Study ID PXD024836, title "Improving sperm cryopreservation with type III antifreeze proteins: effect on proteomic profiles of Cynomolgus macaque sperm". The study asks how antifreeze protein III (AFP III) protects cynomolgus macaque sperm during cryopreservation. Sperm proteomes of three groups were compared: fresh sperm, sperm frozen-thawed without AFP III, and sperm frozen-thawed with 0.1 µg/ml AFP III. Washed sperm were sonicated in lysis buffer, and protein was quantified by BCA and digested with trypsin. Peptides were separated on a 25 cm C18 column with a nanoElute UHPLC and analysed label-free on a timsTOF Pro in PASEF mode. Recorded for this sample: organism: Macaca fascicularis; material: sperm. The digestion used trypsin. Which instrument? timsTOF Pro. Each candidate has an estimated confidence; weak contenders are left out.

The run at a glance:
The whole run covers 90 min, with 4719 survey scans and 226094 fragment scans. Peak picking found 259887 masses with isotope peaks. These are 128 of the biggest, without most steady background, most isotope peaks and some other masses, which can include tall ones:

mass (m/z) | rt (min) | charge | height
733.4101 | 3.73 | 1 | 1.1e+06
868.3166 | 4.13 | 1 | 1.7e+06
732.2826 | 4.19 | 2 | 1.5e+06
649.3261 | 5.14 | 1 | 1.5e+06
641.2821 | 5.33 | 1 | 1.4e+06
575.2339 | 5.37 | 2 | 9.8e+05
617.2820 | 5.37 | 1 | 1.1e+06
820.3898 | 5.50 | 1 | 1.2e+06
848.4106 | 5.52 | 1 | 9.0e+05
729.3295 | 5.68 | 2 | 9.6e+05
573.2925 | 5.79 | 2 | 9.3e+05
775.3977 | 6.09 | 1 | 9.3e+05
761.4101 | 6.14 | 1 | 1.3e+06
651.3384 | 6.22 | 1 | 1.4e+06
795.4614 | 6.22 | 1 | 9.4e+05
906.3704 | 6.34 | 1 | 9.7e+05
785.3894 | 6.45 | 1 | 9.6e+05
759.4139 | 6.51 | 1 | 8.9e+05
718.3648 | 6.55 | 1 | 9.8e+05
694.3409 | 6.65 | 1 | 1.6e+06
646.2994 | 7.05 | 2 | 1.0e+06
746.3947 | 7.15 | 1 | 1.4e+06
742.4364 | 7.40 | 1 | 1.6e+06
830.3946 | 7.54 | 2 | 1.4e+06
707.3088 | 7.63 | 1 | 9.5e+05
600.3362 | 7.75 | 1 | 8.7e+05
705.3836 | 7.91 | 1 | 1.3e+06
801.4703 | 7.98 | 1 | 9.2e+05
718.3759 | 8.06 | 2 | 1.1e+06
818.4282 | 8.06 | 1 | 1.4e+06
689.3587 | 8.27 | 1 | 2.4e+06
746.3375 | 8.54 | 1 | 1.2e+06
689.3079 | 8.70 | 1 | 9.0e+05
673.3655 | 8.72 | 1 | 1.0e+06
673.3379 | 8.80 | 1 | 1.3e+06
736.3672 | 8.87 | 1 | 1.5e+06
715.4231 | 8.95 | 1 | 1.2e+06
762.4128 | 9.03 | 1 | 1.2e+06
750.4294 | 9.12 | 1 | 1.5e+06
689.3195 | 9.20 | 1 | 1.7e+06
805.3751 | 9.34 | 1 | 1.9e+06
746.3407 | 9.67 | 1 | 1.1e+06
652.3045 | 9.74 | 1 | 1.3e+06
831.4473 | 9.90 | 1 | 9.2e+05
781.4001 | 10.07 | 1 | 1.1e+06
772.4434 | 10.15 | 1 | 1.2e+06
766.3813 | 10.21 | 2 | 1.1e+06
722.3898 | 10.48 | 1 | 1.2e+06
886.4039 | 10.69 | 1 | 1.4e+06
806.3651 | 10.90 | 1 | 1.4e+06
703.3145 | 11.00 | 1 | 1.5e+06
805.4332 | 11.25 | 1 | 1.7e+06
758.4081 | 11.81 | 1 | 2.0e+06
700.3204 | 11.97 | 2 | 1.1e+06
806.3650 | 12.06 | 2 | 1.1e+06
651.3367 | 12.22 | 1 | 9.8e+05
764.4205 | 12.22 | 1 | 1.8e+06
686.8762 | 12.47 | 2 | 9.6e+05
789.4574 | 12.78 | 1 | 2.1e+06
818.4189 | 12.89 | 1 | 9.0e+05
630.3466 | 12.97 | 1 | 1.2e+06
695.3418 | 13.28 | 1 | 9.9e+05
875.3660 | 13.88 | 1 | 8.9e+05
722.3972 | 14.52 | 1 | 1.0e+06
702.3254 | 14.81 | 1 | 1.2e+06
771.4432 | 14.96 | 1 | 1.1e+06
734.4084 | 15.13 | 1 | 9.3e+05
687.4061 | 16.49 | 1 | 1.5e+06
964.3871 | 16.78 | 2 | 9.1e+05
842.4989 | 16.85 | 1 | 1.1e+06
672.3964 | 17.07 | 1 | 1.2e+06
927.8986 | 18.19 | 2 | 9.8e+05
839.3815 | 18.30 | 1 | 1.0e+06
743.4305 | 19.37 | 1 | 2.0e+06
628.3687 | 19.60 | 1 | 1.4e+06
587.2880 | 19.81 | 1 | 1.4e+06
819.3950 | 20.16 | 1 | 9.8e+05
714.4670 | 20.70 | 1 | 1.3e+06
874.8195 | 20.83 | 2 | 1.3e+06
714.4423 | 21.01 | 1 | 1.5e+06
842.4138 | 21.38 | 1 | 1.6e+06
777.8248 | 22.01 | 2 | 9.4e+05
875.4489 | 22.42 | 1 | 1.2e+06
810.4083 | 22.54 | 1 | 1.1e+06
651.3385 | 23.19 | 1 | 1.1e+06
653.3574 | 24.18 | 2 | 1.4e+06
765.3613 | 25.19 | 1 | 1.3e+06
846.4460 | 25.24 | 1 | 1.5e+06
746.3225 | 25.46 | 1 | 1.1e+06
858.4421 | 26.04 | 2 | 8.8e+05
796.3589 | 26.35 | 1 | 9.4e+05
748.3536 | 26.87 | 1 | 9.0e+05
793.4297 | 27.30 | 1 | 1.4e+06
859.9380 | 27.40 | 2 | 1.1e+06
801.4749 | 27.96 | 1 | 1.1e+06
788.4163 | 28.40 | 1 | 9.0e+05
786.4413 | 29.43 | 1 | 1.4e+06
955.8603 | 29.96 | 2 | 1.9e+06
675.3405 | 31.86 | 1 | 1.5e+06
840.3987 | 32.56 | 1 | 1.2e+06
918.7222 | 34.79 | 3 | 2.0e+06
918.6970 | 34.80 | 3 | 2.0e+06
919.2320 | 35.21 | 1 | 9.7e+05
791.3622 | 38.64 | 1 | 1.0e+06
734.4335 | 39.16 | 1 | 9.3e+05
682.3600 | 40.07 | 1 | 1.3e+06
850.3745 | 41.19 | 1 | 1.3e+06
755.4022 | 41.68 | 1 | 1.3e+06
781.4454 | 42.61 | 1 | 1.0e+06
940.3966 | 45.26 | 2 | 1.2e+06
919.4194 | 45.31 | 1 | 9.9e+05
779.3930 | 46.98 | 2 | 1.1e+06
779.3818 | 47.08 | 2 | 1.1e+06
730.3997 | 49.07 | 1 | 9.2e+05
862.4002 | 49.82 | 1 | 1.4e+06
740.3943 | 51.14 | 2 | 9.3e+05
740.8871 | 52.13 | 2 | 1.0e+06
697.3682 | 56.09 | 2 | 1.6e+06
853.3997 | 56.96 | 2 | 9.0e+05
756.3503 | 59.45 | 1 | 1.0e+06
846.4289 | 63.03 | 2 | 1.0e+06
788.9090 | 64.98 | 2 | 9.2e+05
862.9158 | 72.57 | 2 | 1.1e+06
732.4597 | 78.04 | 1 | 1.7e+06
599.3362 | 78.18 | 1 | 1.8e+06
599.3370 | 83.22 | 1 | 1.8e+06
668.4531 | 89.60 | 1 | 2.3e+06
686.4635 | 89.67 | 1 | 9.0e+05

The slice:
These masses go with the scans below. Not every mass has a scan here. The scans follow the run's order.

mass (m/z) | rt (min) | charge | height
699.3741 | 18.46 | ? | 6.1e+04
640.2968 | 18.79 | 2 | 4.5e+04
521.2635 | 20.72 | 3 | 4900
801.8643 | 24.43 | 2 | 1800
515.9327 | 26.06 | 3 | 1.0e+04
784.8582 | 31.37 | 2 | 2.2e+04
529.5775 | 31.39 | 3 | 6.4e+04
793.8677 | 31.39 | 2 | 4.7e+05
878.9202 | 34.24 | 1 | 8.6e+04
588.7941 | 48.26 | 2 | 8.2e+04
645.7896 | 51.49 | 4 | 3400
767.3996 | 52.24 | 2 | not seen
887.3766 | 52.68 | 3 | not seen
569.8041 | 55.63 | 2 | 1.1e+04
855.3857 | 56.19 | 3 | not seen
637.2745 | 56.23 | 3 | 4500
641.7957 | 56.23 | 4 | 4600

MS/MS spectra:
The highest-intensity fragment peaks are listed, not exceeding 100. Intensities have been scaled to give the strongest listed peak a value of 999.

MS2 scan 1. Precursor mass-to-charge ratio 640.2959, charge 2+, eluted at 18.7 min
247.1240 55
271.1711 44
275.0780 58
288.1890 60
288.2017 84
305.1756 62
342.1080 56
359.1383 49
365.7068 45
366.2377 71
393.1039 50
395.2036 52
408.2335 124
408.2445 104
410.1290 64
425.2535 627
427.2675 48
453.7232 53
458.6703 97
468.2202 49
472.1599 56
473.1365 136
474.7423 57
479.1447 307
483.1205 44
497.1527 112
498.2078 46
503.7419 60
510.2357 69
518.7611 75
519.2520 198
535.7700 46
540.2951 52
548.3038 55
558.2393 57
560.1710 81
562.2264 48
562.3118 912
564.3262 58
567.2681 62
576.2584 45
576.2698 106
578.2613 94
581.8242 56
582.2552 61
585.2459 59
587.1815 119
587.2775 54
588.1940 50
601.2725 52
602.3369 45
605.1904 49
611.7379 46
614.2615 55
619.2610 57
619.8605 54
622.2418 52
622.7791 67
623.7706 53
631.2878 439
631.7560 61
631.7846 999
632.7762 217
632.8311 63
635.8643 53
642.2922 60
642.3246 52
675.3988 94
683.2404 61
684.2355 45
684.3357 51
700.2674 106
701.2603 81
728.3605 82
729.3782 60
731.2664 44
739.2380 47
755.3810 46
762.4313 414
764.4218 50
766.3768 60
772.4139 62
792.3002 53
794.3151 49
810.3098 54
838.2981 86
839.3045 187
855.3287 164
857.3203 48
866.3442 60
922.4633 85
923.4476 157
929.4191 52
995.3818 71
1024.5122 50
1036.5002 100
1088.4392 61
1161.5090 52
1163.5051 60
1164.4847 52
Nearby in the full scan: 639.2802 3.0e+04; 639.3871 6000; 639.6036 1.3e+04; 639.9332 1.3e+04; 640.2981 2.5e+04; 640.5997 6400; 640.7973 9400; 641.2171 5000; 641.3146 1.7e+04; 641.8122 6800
Sequence: QDNC[+57.0215]SLHHLR, 99%
Annotation: 271.1711 (y2-NH3), 275.0780 (NC[+57.0215] internal), 288.2017 (y2), 408.2335 (y3-NH3), 425.2535 (y3), 498.2078 (C[+57.0215]SLH internal), 510.2357 (y8-NH3 2+), 518.7611 (y8 2+), 562.3118 (y4), 567.2681 (y9-H2O 2+), 576.2698 (y9 2+), 587.1815 (b5-H2O), 605.1904 (b5), 631.2878 (precursor-H2O 2+), 631.7846 (precursor-NH3 2+), 675.3988 (y5), 700.2674 (b6-H2O), 701.2603 (b6-NH3), 762.4313 (y6), 838.2981 (b7-NH3), 855.3287 (b7), 922.4633 (y7), 1036.5002 (y8), 1088.4392 (b9-NH3)

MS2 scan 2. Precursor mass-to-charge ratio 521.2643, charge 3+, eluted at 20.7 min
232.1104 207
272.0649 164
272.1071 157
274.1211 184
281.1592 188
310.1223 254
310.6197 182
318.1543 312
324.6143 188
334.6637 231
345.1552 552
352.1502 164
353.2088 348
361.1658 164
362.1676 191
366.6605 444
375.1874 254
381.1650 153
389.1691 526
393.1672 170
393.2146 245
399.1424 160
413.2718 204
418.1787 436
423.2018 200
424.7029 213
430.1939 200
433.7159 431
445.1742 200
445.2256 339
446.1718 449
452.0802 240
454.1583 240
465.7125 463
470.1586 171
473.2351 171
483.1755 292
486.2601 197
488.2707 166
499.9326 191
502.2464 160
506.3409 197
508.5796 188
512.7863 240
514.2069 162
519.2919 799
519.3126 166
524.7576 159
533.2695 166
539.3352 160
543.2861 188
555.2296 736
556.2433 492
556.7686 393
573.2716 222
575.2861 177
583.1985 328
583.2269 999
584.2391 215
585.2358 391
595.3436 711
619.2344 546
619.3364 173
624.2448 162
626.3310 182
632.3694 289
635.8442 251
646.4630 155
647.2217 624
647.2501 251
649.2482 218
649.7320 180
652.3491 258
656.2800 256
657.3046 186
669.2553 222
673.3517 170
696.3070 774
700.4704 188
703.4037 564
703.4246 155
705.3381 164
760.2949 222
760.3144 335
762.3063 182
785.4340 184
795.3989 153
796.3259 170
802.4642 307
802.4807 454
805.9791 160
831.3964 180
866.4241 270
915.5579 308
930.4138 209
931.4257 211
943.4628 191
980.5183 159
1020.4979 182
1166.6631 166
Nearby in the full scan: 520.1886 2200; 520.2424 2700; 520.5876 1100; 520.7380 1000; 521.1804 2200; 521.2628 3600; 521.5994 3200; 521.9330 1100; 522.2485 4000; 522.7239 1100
Sequence: [-18.0106]-EM[+15.9949]GGHHIVALC[+57.0215]VLK, 30%
Annotation: 430.1939 (b8 2+), 446.1718 (b5-CH4SO), 465.7125 (b9 2+), 499.9326 (precursor-CH4SO 3+), 519.2919 (y4), 595.3436 (y10 2+), 632.3694 (y5), 703.4037 (y6), 760.3144 (b7), 802.4807 (y7), 866.4241 (b9-CH4SO), 915.5579 (y8), 930.4138 (b9)

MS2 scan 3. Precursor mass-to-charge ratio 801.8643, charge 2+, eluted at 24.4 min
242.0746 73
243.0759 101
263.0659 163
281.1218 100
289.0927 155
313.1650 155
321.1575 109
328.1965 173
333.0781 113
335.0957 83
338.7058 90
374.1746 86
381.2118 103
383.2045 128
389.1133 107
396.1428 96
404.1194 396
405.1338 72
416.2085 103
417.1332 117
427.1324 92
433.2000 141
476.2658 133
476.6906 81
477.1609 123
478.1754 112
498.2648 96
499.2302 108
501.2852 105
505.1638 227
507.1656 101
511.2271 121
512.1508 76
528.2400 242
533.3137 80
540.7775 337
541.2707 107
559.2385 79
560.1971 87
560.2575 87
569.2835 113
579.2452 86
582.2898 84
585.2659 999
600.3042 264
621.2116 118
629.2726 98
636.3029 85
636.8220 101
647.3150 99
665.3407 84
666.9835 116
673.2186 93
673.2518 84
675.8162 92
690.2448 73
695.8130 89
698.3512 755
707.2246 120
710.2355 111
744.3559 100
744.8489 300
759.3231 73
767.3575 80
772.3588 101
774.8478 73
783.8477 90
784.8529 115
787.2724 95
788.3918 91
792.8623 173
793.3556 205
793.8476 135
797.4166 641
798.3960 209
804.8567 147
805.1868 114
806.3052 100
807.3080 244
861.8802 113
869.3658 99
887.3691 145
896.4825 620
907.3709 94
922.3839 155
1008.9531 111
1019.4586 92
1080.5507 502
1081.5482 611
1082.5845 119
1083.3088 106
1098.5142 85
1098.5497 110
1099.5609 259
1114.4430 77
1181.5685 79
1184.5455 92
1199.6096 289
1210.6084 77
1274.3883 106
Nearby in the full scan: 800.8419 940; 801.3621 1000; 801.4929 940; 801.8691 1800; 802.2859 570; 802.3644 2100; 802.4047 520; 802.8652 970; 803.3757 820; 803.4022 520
Sequence: DC[+57.0215]GATW[+15.9949]VVLGHSER, 90%
Annotation: 289.0927 (C[+57.0215]GA internal), 333.0781 (b3), 404.1194 (b4), 505.1638 (b5), 511.2271 (y4-NH3), 528.2400 (y4), 540.7775 (y9-H2O 2+), 541.2707 (y9-NH3 2+), 585.2659 (y5), 600.3042 (y10 2+), 698.3512 (y6), 744.3559 (y13 2+), 792.8623 (precursor-H2O 2+), 793.3556 (precursor-NH3 2+), 797.4166 (y7), 806.3052 (b7), 887.3691 (b8-H2O), 896.4825 (y8), 1080.5507 (y9-H2O), 1081.5482 (y9-H2O isotope), 1098.5497 (y9), 1199.6096 (y10)

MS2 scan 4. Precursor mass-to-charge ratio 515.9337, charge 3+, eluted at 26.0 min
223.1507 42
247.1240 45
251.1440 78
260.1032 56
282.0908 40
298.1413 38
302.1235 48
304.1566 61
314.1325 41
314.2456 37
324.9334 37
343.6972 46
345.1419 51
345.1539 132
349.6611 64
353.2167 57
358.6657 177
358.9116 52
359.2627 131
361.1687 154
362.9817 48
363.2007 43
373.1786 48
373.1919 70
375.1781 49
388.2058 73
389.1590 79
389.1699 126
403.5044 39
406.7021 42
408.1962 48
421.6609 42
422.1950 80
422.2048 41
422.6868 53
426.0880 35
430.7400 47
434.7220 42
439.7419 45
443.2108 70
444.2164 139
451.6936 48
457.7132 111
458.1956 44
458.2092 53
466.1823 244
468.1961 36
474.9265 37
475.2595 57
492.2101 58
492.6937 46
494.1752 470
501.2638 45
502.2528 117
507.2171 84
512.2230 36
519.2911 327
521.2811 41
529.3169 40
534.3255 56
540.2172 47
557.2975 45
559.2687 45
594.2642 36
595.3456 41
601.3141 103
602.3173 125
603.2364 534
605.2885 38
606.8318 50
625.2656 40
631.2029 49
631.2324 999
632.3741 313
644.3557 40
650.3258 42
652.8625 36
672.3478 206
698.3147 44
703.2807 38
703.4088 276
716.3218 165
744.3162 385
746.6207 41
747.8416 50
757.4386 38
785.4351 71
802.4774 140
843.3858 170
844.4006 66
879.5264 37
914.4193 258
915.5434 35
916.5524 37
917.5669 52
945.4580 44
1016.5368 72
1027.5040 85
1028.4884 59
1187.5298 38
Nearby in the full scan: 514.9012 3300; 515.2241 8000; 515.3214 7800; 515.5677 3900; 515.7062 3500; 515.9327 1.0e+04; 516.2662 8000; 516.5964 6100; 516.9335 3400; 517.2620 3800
Sequence: [-18.0106]-EMGGHHIVALC[+57.0215]VLK, 65% or [-18.0106]-EMGGHHLVALC[+57.0215]VLK, 5%
Leucine and isoleucine cannot be told apart here.
Annotation, taking the likeliest candidate: 260.1032 (C[+57.0215]V internal), 282.0908 (b3-H2O), 343.6972 (y6-NH3 2+), 345.1539 (ALC[+57.0215] internal), 359.2627 (y3), 388.2058 (HHI internal), 422.1950 (b8 2+), 457.7132 (b9 2+), 466.1823 (a5), 494.1752 (b5), 519.2911 (y4), 594.2642 (b11 2+), 595.3456 (y10 2+), 603.2364 (a6), 631.2324 (b6), 632.3741 (y5), 703.4088 (y6), 716.3218 (a7), 744.3162 (b7), 802.4774 (y7), 843.3858 (b8), 914.4193 (b9), 1027.5040 (b10), 1187.5298 (b11)

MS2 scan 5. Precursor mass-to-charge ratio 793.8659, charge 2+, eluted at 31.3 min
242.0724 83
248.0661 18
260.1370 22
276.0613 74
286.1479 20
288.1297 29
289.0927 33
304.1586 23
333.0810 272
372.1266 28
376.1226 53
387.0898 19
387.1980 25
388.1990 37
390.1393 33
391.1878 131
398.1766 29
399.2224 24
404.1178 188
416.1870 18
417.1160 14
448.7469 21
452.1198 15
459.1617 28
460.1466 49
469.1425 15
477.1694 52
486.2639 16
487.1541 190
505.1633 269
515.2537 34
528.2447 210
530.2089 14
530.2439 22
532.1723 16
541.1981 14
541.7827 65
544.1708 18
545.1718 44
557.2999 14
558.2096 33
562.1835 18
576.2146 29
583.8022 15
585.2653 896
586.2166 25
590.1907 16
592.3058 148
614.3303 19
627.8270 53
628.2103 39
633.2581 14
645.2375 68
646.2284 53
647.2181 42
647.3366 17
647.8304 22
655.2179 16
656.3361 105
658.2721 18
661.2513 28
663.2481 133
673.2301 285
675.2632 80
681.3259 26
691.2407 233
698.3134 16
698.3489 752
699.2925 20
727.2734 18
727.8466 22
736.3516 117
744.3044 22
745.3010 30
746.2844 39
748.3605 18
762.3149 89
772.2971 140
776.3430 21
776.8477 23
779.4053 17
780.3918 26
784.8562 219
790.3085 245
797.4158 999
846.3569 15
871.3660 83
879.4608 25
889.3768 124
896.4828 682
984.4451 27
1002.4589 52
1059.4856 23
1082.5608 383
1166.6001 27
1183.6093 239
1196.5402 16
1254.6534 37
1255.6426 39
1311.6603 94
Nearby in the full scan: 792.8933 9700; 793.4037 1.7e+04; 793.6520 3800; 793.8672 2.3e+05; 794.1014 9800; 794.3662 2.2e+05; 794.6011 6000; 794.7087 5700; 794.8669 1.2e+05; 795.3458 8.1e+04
Against scan 3, the neutral mass is about 16.00 Da lighter. Shared peaks include scan 3's b3, b4, b5, y4, y5, y6, y7 and y8. Moved by the same mass, divided by the ion's charge: scan 3's b7 to 790.3085, y9 to 1082.5608, y10 to 1183.6093, y10 2+ to 592.3058, y13 2+ to 736.3516.
Sequence: DC[+57.0215]GATWVVLGHSER, 99%
Annotation: 248.0661 (a2), 260.1370 (TW-CO internal), 276.0613 (b2), 286.1479 (y2-H2O), 288.1297 (TW internal), 289.0927 (C[+57.0215]GA internal), 304.1586 (y2), 333.0810 (b3), 376.1226 (a4), 387.1980 (TWV internal), 390.1393 (C[+57.0215]GAT internal), 391.1878 (y3), 404.1178 (b4), 416.1870 (GATW internal), 448.7469 (y8 2+), 477.1694 (a5), 486.2639 (TWVV internal), 487.1541 (b5-H2O), 505.1633 (b5), 528.2447 (y4), 541.7827 (y9 2+), 585.2653 (y5), 592.3058 (y10 2+), 627.8270 (y11 2+), 647.3366 (y12-H2O 2+), 647.8304 (y12-NH3 2+), 656.3361 (y12 2+), 663.2481 (a6), 673.2301 (b6-H2O), 681.3259 (y6-NH3), 691.2407 (b6), 698.3489 (y6), 736.3516 (y13 2+), 762.3149 (a7), 772.2971 (b7-H2O), 779.4053 (y7-H2O), 780.3918 (y7-NH3), 784.8562 (precursor-H2O 2+), 790.3085 (b7), 797.4158 (y7), 871.3660 (b8-H2O), 879.4608 (y8-NH3), 889.3768 (b8), 896.4828 (y8), 984.4451 (b9-H2O), 1002.4589 (b9), 1059.4856 (b10), 1082.5608 (y9), 1183.6093 (y10), 1196.5402 (b11), 1254.6534 (y11), 1311.6603 (y12)

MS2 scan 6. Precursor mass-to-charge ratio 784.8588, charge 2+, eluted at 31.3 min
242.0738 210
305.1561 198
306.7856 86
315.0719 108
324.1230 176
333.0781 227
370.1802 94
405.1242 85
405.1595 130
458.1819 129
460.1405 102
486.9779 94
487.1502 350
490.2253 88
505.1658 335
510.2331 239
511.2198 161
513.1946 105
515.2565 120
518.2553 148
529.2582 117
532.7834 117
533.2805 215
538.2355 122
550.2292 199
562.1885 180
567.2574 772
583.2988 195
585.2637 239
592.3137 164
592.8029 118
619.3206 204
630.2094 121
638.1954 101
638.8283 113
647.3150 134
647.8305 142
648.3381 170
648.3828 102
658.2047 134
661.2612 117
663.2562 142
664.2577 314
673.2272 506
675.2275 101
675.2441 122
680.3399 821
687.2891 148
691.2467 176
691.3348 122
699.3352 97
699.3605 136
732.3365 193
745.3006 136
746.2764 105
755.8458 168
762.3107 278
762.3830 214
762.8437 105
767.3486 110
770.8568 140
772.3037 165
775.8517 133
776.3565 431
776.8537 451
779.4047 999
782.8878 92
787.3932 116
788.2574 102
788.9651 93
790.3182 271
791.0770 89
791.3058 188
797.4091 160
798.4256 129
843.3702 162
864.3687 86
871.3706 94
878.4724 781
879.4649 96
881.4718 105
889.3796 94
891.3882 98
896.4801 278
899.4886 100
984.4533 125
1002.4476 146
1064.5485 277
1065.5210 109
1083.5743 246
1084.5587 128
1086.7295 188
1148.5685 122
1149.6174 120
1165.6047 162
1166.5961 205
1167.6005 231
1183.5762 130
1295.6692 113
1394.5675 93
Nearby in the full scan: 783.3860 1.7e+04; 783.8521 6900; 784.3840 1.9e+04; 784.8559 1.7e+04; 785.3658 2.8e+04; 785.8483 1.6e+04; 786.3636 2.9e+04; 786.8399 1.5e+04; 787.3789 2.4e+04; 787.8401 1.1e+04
Sequence: DC[+57.0215]GATWVVLGHS[-18.0106]ER, 50% or DC[+57.0215]GATWVVLGHSE[-18.0106]R, 40%
Too few site-determining ions to place the modification firmly.
Annotation, taking the likeliest candidate: 315.0719 (b3-H2O), 333.0781 (b3), 487.1502 (b5-H2O), 505.1658 (b5), 510.2331 (y4), 532.7834 (y9 2+), 550.2292 (y5-NH3), 567.2574 (y5), 583.2988 (y10 2+), 638.8283 (y12-NH3 2+), 673.2272 (b6-H2O), 680.3399 (y6), 691.2467 (b6), 762.3107 (a7), 762.3830 (y7-NH3), 772.3037 (b7-H2O), 775.8517 (precursor-H2O 2+), 776.3565 (precursor-NH3 2+), 776.8537 (precursor-NH3 2+ isotope), 779.4047 (y7), 790.3182 (b7), 871.3706 (b8-H2O), 878.4724 (y8), 889.3796 (b8), 984.4533 (b9-H2O), 1002.4476 (b9), 1064.5485 (y9), 1148.5685 (y10-NH3), 1165.6047 (y10)

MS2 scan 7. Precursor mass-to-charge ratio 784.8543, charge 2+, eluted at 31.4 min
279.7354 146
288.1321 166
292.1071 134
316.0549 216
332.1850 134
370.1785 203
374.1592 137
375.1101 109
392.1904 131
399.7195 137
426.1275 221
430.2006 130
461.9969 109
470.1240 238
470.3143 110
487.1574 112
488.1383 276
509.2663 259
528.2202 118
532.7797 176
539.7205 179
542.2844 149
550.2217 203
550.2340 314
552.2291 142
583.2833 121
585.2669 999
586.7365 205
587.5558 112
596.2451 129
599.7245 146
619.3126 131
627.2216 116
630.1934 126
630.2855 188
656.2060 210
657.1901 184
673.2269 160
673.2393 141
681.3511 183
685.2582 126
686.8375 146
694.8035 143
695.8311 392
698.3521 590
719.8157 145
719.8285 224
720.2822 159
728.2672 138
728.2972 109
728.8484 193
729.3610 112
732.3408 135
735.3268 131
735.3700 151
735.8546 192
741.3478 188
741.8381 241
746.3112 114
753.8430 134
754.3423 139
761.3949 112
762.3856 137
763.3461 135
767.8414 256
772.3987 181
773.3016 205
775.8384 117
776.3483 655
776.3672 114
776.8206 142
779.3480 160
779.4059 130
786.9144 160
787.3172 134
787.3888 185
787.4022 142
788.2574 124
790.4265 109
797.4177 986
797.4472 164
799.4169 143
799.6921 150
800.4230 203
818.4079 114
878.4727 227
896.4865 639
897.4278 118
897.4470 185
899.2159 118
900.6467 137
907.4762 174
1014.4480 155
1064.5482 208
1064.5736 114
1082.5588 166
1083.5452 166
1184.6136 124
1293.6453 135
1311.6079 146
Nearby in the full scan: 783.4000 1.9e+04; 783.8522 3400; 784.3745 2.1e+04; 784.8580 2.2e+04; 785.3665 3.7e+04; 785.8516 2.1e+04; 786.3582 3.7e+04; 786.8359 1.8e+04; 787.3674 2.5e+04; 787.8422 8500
Sequence: DC[+57.0215]GAT[-18.0106]WVVLGHSER, 25% or D[-18.0106]C[+57.0215]GATWVVLGHSER, 5%
Too few site-determining ions to place the modification firmly.
Annotation, taking the likeliest candidate: 374.1592 (y3-NH3), 487.1574 (b5), 532.7797 (y9-H2O 2+), 585.2669 (y5), 673.2393 (b6), 698.3521 (y6), 776.3483 (precursor-NH3 2+), 779.4059 (y7-H2O), 797.4177 (y7), 878.4727 (y8-H2O), 896.4865 (y8), 1064.5482 (y9-H2O), 1082.5588 (y9), 1293.6453 (y12)

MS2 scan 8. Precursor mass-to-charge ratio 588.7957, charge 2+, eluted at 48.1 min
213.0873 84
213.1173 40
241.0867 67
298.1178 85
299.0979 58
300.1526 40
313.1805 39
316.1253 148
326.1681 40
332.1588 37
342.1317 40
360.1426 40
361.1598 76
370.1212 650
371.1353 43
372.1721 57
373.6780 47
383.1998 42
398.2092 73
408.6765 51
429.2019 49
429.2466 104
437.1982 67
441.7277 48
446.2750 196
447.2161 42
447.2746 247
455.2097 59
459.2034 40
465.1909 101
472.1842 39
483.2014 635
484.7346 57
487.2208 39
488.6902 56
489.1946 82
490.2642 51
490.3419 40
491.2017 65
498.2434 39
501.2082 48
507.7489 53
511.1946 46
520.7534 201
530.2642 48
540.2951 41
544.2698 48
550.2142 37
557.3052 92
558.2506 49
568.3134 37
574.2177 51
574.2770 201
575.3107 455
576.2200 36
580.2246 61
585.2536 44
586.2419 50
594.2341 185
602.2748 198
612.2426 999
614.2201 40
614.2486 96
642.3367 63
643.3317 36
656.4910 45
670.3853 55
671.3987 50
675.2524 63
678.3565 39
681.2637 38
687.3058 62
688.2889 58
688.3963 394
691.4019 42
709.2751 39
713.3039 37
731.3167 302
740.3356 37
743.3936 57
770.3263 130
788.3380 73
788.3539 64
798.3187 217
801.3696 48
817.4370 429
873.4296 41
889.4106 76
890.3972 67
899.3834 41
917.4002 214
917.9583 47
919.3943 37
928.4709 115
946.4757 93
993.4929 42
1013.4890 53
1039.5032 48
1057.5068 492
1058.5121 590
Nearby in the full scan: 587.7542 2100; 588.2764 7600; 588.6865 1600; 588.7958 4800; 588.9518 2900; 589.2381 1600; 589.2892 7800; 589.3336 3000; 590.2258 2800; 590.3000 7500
Sequence: FT[-18.0106]EEIEWLK, 85%
Annotation: 332.1588 (a3), 372.1721 (EEI internal), 429.2466 (y3-NH3), 446.2750 (y3), 455.2097 (T[-18.0106]EEI internal), 489.1946 (b4), 557.3052 (y4-H2O), 558.2506 (EIEW internal), 574.2770 (a5), 575.3107 (y4), 602.2748 (b5), 670.3853 (y5-H2O), 688.3963 (y5), 713.3039 (b6-H2O), 731.3167 (b6), 817.4370 (y6), 899.3834 (b7-H2O), 917.4002 (b7), 928.4709 (y7-H2O), 946.4757 (y7)

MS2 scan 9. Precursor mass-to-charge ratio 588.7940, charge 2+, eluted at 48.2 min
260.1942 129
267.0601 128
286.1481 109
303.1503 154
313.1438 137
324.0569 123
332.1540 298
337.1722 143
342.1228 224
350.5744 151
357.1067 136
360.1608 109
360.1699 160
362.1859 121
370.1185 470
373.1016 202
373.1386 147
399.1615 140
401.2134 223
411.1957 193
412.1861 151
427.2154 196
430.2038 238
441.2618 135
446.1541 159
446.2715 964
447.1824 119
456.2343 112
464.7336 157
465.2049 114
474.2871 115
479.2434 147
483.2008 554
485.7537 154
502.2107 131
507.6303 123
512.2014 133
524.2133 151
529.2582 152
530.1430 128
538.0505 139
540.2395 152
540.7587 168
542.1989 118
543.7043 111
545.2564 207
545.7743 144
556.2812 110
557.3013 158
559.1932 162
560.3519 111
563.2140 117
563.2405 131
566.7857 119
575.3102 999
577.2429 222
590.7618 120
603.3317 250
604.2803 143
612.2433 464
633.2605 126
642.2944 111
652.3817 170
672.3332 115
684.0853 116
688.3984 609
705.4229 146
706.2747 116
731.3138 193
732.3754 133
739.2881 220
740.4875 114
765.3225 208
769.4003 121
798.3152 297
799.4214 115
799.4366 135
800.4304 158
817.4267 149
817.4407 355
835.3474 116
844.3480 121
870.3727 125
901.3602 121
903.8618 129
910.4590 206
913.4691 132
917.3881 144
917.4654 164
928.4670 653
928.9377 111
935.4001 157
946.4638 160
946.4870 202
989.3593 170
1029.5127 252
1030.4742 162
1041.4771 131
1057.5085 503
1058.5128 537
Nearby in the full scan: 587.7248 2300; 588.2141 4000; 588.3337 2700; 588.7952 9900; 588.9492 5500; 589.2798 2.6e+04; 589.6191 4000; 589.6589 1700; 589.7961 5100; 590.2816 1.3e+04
Same precursor as scan 8 and at about the same time. A modification may sit on another residue here, which would move the fragments between the two sites. Recurring here: that scan's b6, b7, y3, y4, y5 and y6.
Sequence: FTE[-18.0106]EIEWLK, 75% or FT[-18.0106]EEIEWLK, 10%
Too few site-determining ions to place the modification firmly.
Annotation, taking the likeliest candidate: 260.1942 (y2), 332.1540 (a3), 342.1228 (TE[-18.0106]E internal), 446.2715 (y3), 464.7336 (y7 2+), 483.2008 (E[-18.0106]EIE internal), 557.3013 (y4-H2O), 575.3102 (y4), 688.3984 (y5), 731.3138 (b6), 799.4366 (y6-H2O), 817.4407 (y6), 910.4590 (y7-H2O), 917.3881 (b7), 928.4670 (y7), 1029.5127 (y8), 1030.4742 (b8)

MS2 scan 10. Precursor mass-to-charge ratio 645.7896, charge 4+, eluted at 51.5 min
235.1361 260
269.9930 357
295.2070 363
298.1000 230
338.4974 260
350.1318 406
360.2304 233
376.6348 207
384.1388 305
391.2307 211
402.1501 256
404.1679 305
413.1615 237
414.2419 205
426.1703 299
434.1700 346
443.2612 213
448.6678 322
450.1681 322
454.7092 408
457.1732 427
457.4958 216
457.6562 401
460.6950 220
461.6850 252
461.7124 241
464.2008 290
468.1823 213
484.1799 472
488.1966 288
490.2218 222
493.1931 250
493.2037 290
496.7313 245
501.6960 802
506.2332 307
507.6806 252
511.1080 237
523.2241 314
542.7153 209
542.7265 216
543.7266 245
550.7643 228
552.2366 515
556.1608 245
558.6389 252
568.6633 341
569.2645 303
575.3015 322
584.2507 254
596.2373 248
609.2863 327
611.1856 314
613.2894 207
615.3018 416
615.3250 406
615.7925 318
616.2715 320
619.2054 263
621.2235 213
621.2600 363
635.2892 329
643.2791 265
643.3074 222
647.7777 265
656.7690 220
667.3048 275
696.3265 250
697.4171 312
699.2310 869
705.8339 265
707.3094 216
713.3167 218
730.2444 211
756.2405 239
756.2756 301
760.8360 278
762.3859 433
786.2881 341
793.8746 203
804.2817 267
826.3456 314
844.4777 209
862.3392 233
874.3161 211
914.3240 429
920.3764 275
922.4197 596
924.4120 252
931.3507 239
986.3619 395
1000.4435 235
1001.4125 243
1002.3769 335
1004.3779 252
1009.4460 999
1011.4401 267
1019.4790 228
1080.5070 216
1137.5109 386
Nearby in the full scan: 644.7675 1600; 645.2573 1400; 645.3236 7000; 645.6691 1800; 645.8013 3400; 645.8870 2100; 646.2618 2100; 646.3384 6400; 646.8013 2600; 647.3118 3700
Sequence: QTM[+15.9949]SHDSQAVASALQSC[+57.0215]FSHLMK, 90%
Annotation: 391.2307 (y3), 402.1501 (b7 2+), 457.1732 (b8-H2O 2+), 457.6562 (b8-NH3 2+), 461.7124 (y7 2+), 468.1823 (HDSQ internal), 493.1931 (b9-NH3 2+), 501.6960 (b9 2+), 542.7265 (b10-NH3 2+), 569.2645 (y9 2+), 615.3250 (y5), 621.2600 (b12-H2O 2+), 656.7690 (b13-H2O 2+), 696.3265 (y12-NH3 2+), 699.2310 (b6-NH3), 713.3167 (b14-H2O 2+), 762.3859 (y6), 914.3240 (b8-NH3), 922.4197 (y7), 931.3507 (b8), 1002.3769 (b9), 1009.4460 (y8), 1137.5109 (y9)

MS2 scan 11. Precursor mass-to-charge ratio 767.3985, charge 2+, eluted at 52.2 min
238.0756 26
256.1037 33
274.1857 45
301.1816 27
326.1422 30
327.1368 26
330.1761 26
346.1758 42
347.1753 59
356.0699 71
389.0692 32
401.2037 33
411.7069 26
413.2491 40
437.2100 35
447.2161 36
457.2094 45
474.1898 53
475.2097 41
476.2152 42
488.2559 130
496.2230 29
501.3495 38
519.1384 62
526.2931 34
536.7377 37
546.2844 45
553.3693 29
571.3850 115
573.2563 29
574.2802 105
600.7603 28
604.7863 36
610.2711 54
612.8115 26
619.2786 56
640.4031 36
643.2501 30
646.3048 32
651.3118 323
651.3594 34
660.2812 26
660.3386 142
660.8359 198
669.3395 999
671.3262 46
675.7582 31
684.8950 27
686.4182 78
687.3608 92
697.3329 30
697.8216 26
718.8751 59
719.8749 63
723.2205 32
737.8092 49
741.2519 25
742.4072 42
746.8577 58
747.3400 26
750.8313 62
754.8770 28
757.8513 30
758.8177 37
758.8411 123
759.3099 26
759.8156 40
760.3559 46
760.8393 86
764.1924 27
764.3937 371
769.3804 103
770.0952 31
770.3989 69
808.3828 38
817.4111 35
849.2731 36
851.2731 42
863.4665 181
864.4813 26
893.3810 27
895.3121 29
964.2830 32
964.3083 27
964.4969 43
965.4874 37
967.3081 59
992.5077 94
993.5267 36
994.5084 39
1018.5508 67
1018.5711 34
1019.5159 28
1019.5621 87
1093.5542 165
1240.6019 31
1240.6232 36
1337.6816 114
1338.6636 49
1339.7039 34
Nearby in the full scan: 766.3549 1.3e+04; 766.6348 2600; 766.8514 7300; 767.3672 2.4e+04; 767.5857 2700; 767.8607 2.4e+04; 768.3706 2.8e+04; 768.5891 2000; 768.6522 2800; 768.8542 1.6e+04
Sequence: PVPFTEVLYNAQR, 99%
Annotation: 346.1758 (PFT internal), 488.2559 (y4), 574.2802 (PFTEV internal), 651.3118 (y5), 660.3386 (y11-H2O 2+), 660.8359 (y11-H2O 2+ isotope), 669.3395 (y11 2+), 687.3608 (PFTEVL internal), 718.8751 (y12 2+), 742.4072 (a7), 764.3937 (y6), 770.3989 (b7), 863.4665 (y7), 992.5077 (y8), 1093.5542 (y9), 1240.6232 (y10), 1337.6816 (y11)

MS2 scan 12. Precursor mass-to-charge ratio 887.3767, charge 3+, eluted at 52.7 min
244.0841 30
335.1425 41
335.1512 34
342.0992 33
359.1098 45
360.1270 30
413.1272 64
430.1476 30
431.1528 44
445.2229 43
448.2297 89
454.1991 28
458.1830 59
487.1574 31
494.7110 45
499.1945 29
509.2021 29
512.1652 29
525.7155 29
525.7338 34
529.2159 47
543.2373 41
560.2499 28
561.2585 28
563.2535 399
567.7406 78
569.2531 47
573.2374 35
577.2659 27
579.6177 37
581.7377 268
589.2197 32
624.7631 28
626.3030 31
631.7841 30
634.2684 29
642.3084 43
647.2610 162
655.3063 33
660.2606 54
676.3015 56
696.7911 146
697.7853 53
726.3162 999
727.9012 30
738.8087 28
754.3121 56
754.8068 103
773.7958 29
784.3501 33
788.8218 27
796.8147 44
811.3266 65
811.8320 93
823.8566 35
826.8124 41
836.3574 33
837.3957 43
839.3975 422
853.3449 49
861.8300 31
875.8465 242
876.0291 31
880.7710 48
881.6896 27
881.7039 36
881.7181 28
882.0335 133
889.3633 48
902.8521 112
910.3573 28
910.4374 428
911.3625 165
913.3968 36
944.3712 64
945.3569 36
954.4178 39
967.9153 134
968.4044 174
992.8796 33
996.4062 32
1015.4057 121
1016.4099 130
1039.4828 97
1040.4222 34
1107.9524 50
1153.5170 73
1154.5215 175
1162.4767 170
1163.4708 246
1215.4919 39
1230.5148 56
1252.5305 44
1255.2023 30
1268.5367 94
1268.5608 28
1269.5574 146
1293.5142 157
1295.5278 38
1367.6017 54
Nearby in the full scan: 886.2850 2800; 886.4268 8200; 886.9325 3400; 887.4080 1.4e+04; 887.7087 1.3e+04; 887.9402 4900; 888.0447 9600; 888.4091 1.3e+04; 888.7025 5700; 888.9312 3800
Sequence: unassigned

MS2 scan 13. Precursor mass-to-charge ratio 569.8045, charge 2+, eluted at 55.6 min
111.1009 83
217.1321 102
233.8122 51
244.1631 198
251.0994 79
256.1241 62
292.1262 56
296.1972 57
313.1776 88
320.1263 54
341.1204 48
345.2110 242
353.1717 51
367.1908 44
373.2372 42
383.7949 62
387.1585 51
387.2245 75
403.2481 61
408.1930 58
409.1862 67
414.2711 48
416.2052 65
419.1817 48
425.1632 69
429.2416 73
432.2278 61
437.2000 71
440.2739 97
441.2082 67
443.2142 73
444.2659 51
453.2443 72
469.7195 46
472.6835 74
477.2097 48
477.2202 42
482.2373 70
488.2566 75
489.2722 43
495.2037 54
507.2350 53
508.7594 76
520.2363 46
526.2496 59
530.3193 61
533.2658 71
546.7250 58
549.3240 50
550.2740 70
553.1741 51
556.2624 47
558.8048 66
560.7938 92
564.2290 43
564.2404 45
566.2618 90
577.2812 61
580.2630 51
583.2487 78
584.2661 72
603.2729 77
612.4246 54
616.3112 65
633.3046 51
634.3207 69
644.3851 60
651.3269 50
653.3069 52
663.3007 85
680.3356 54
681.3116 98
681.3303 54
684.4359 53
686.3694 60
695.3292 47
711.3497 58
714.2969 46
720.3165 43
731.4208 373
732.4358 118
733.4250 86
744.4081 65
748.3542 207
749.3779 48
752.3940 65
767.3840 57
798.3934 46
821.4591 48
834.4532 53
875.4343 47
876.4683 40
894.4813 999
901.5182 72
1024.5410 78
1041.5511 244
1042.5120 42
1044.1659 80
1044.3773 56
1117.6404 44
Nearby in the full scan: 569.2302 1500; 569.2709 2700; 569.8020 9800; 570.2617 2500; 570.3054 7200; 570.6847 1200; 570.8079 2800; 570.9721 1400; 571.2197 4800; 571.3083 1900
Sequence: PFYSSVLTPK, 99%
Annotation: 217.1321 (a2), 244.1631 (y2), 345.2110 (y3), 408.1930 (b3), 437.2000 (YSSV internal), 440.2739 (y4-H2O), 477.2097 (b4-H2O), 560.7938 (precursor-H2O 2+), 564.2404 (b5-H2O), 644.3851 (y6), 663.3007 (b6-H2O), 681.3303 (b6), 731.4208 (y7), 876.4683 (y8-H2O), 894.4813 (y8), 1024.5410 (y9-NH3), 1041.5511 (y9)

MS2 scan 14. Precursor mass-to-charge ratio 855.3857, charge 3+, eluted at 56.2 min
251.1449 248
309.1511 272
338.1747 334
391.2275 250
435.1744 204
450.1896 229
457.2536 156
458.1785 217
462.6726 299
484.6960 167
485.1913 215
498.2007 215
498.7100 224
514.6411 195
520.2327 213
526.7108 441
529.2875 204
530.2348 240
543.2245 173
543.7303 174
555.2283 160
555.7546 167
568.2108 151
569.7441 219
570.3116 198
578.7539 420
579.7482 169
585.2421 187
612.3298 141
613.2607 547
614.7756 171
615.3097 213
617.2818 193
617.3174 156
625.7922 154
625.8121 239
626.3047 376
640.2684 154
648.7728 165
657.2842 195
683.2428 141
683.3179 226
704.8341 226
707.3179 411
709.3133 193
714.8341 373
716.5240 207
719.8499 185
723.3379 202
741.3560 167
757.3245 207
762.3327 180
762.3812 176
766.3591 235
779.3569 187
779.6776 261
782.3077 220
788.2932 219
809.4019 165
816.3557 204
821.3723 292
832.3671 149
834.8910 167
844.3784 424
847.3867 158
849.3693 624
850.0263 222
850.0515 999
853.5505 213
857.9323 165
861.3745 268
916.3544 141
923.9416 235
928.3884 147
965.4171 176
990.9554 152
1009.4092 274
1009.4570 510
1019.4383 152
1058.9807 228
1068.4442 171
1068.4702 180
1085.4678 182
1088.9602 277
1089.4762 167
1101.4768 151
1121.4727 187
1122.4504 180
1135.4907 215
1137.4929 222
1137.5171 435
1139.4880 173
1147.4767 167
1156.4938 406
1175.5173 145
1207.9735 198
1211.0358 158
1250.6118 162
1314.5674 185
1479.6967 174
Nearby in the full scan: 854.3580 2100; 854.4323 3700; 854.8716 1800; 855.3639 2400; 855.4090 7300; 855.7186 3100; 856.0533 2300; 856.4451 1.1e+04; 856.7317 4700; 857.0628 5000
Sequence: QTMSHDSQAVASALQSC[+57.0215]FSHLMK, 90%
Annotation: 458.1785 (b8 2+), 484.6960 (b9-H2O 2+), 485.1913 (b9-NH3 2+), 568.2108 (b5-NH3), 569.7441 (b11-H2O 2+), 578.7539 (b11 2+), 585.2421 (b5), 613.2607 (b12-H2O 2+), 617.2818 (y10-NH3 2+), 625.8121 (y10 2+), 648.7728 (b13-H2O 2+), 683.2428 (b6-NH3), 704.8341 (y12 2+), 923.9416 (y17-H2O 2+), 1009.4570 (y8), 1058.9807 (y19 2+), 1068.4442 (b10-NH3), 1085.4678 (b10), 1135.4907 (b21-NH3 2+), 1137.5171 (y9), 1139.4880 (b11-NH3), 1156.4938 (b11), 1250.6118 (y10), 1314.5674 (b13), 1479.6967 (y13)

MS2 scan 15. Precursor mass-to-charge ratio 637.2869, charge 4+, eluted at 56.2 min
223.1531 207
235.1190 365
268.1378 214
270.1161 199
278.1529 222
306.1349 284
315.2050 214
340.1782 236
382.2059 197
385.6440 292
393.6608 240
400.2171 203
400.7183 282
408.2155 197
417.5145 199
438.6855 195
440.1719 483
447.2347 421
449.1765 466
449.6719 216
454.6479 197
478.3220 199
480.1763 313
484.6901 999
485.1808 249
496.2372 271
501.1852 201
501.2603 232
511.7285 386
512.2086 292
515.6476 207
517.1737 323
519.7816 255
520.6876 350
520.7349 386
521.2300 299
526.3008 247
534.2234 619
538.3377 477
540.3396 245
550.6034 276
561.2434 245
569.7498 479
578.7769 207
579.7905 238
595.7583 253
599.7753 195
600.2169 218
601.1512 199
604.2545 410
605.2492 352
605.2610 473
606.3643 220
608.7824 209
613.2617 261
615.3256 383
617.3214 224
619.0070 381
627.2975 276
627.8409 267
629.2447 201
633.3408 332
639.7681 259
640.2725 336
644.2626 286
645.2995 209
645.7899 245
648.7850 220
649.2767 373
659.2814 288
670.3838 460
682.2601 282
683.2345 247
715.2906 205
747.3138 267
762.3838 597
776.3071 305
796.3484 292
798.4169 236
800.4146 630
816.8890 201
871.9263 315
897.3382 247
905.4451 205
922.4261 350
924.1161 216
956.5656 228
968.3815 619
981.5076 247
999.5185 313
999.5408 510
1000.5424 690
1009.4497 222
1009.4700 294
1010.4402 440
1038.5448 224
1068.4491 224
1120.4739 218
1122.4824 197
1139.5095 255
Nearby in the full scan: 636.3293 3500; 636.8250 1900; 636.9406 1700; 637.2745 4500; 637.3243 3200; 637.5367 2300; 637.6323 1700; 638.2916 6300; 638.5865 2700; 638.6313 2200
Sequence: QT[-18.0106]MSHDSQAVASALQSC[+57.0215]FSHLMK, 25% or QTMSHDS[-18.0106]QAVASALQSC[+57.0215]FSHLMK, 20% or QTMS[-18.0106]HDSQAVASALQSC[+57.0215]FSHLMK, 20% or QTMSHD[-18.0106]SQAVASALQSC[+57.0215]FSHLMK, 15%
Too few site-determining ions to place the modification firmly.
Annotation, taking the likeliest candidate: 278.1529 (y2), 400.2171 (SALQ internal), 440.1719 (b8-H2O 2+), 449.1765 (b8 2+), 484.6901 (b9 2+), 496.2372 (y8-H2O 2+), 534.2234 (b10 2+), 550.6034 (y15 3+), 561.2434 (b11-NH3 2+), 569.7498 (b11 2+), 604.2545 (b12-H2O 2+), 613.2617 (b12 2+), 615.3256 (y5), 639.7681 (b13-H2O 2+), 640.2725 (b13-NH3 2+), 648.7850 (b13 2+), 682.2601 (b6), 762.3838 (y6), 816.8890 (y15-NH3 2+), 897.3382 (b8), 922.4261 (y7), 968.3815 (b9), 1009.4497 (y8), 1120.4739 (b11-H2O)

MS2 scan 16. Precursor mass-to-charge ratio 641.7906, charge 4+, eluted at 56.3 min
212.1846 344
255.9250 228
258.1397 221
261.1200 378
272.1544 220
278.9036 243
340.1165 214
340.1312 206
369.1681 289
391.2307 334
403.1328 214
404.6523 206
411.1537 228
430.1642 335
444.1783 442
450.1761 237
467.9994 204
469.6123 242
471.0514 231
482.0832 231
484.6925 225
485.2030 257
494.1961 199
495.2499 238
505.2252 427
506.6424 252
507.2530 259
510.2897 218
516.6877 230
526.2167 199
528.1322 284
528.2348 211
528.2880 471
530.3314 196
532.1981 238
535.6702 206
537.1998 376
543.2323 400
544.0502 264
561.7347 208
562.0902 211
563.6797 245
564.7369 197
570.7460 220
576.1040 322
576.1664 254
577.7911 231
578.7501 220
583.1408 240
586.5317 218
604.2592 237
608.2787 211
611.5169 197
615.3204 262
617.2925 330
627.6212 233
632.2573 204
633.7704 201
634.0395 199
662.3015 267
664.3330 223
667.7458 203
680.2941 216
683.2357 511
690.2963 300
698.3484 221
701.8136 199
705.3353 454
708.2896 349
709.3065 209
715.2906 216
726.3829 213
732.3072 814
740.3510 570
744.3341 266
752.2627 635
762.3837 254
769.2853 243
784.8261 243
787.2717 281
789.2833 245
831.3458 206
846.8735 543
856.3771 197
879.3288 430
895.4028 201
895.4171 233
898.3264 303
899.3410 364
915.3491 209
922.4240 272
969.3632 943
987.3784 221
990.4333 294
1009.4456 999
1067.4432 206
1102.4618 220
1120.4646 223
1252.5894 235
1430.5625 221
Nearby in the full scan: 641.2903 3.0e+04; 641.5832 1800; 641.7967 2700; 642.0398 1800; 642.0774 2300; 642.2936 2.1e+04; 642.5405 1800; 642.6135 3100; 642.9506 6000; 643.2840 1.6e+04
Against scan 10, this peptide measures about 16.00 Da lighter. Shared peaks include that scan's y3, y5, y6, y7 and y8. Moved by the same mass: that scan's b8 to 915.3491.
Sequence: QTMSHDSQAVASALQSC[+57.0215]FSHLMK, 90%
Annotation: 258.1397 (VAS internal), 261.1200 (y2-NH3), 272.1544 (SAL internal), 391.2307 (y3), 430.1642 (b4-H2O), 484.6925 (b9-H2O 2+), 505.2252 (y8 2+), 528.2880 (y4), 543.2323 (b10 2+), 578.7501 (b11 2+), 615.3204 (y5), 617.2925 (y10-NH3 2+), 683.2357 (b6-NH3), 740.3510 (y13 2+), 762.3837 (y6), 769.2853 (b7-H2O), 898.3264 (b8-NH3), 915.3491 (b8), 922.4240 (y7), 969.3632 (b9-NH3), 1009.4456 (y8), 1067.4432 (b10-H2O), 1120.4646 (y9-NH3)

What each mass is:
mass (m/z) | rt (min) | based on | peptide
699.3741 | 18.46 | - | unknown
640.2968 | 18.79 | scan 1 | QDNC[+57.0215]SLHHLR
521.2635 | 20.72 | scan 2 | [-18.0106]-EM[+15.9949]GGHHIVALC[+57.0215]VLK (only a guess)
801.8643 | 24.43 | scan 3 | DC[+57.0215]GATW[+15.9949]VVLGHSER
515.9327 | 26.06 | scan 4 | [-18.0106]-EMGGHHIVALC[+57.0215]VLK (uncertain)
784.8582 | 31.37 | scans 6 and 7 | DC[+57.0215]GATWVVLGHS[-18.0106]ER (site uncertain)
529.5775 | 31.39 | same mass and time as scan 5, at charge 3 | DC[+57.0215]GATWVVLGHSER
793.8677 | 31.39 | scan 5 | DC[+57.0215]GATWVVLGHSER
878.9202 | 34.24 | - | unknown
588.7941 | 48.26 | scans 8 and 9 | FT[-18.0106]EEIEWLK
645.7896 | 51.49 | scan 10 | QTM[+15.9949]SHDSQAVASALQSC[+57.0215]FSHLMK
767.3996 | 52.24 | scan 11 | PVPFTEVLYNAQR
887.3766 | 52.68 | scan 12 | unknown
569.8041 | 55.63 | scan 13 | PFYSSVLTPK
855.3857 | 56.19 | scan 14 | QTMSHDSQAVASALQSC[+57.0215]FSHLMK
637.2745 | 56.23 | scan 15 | QT[-18.0106]MSHDSQAVASALQSC[+57.0215]FSHLMK (site uncertain)
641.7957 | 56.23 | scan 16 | QTMSHDSQAVASALQSC[+57.0215]FSHLMK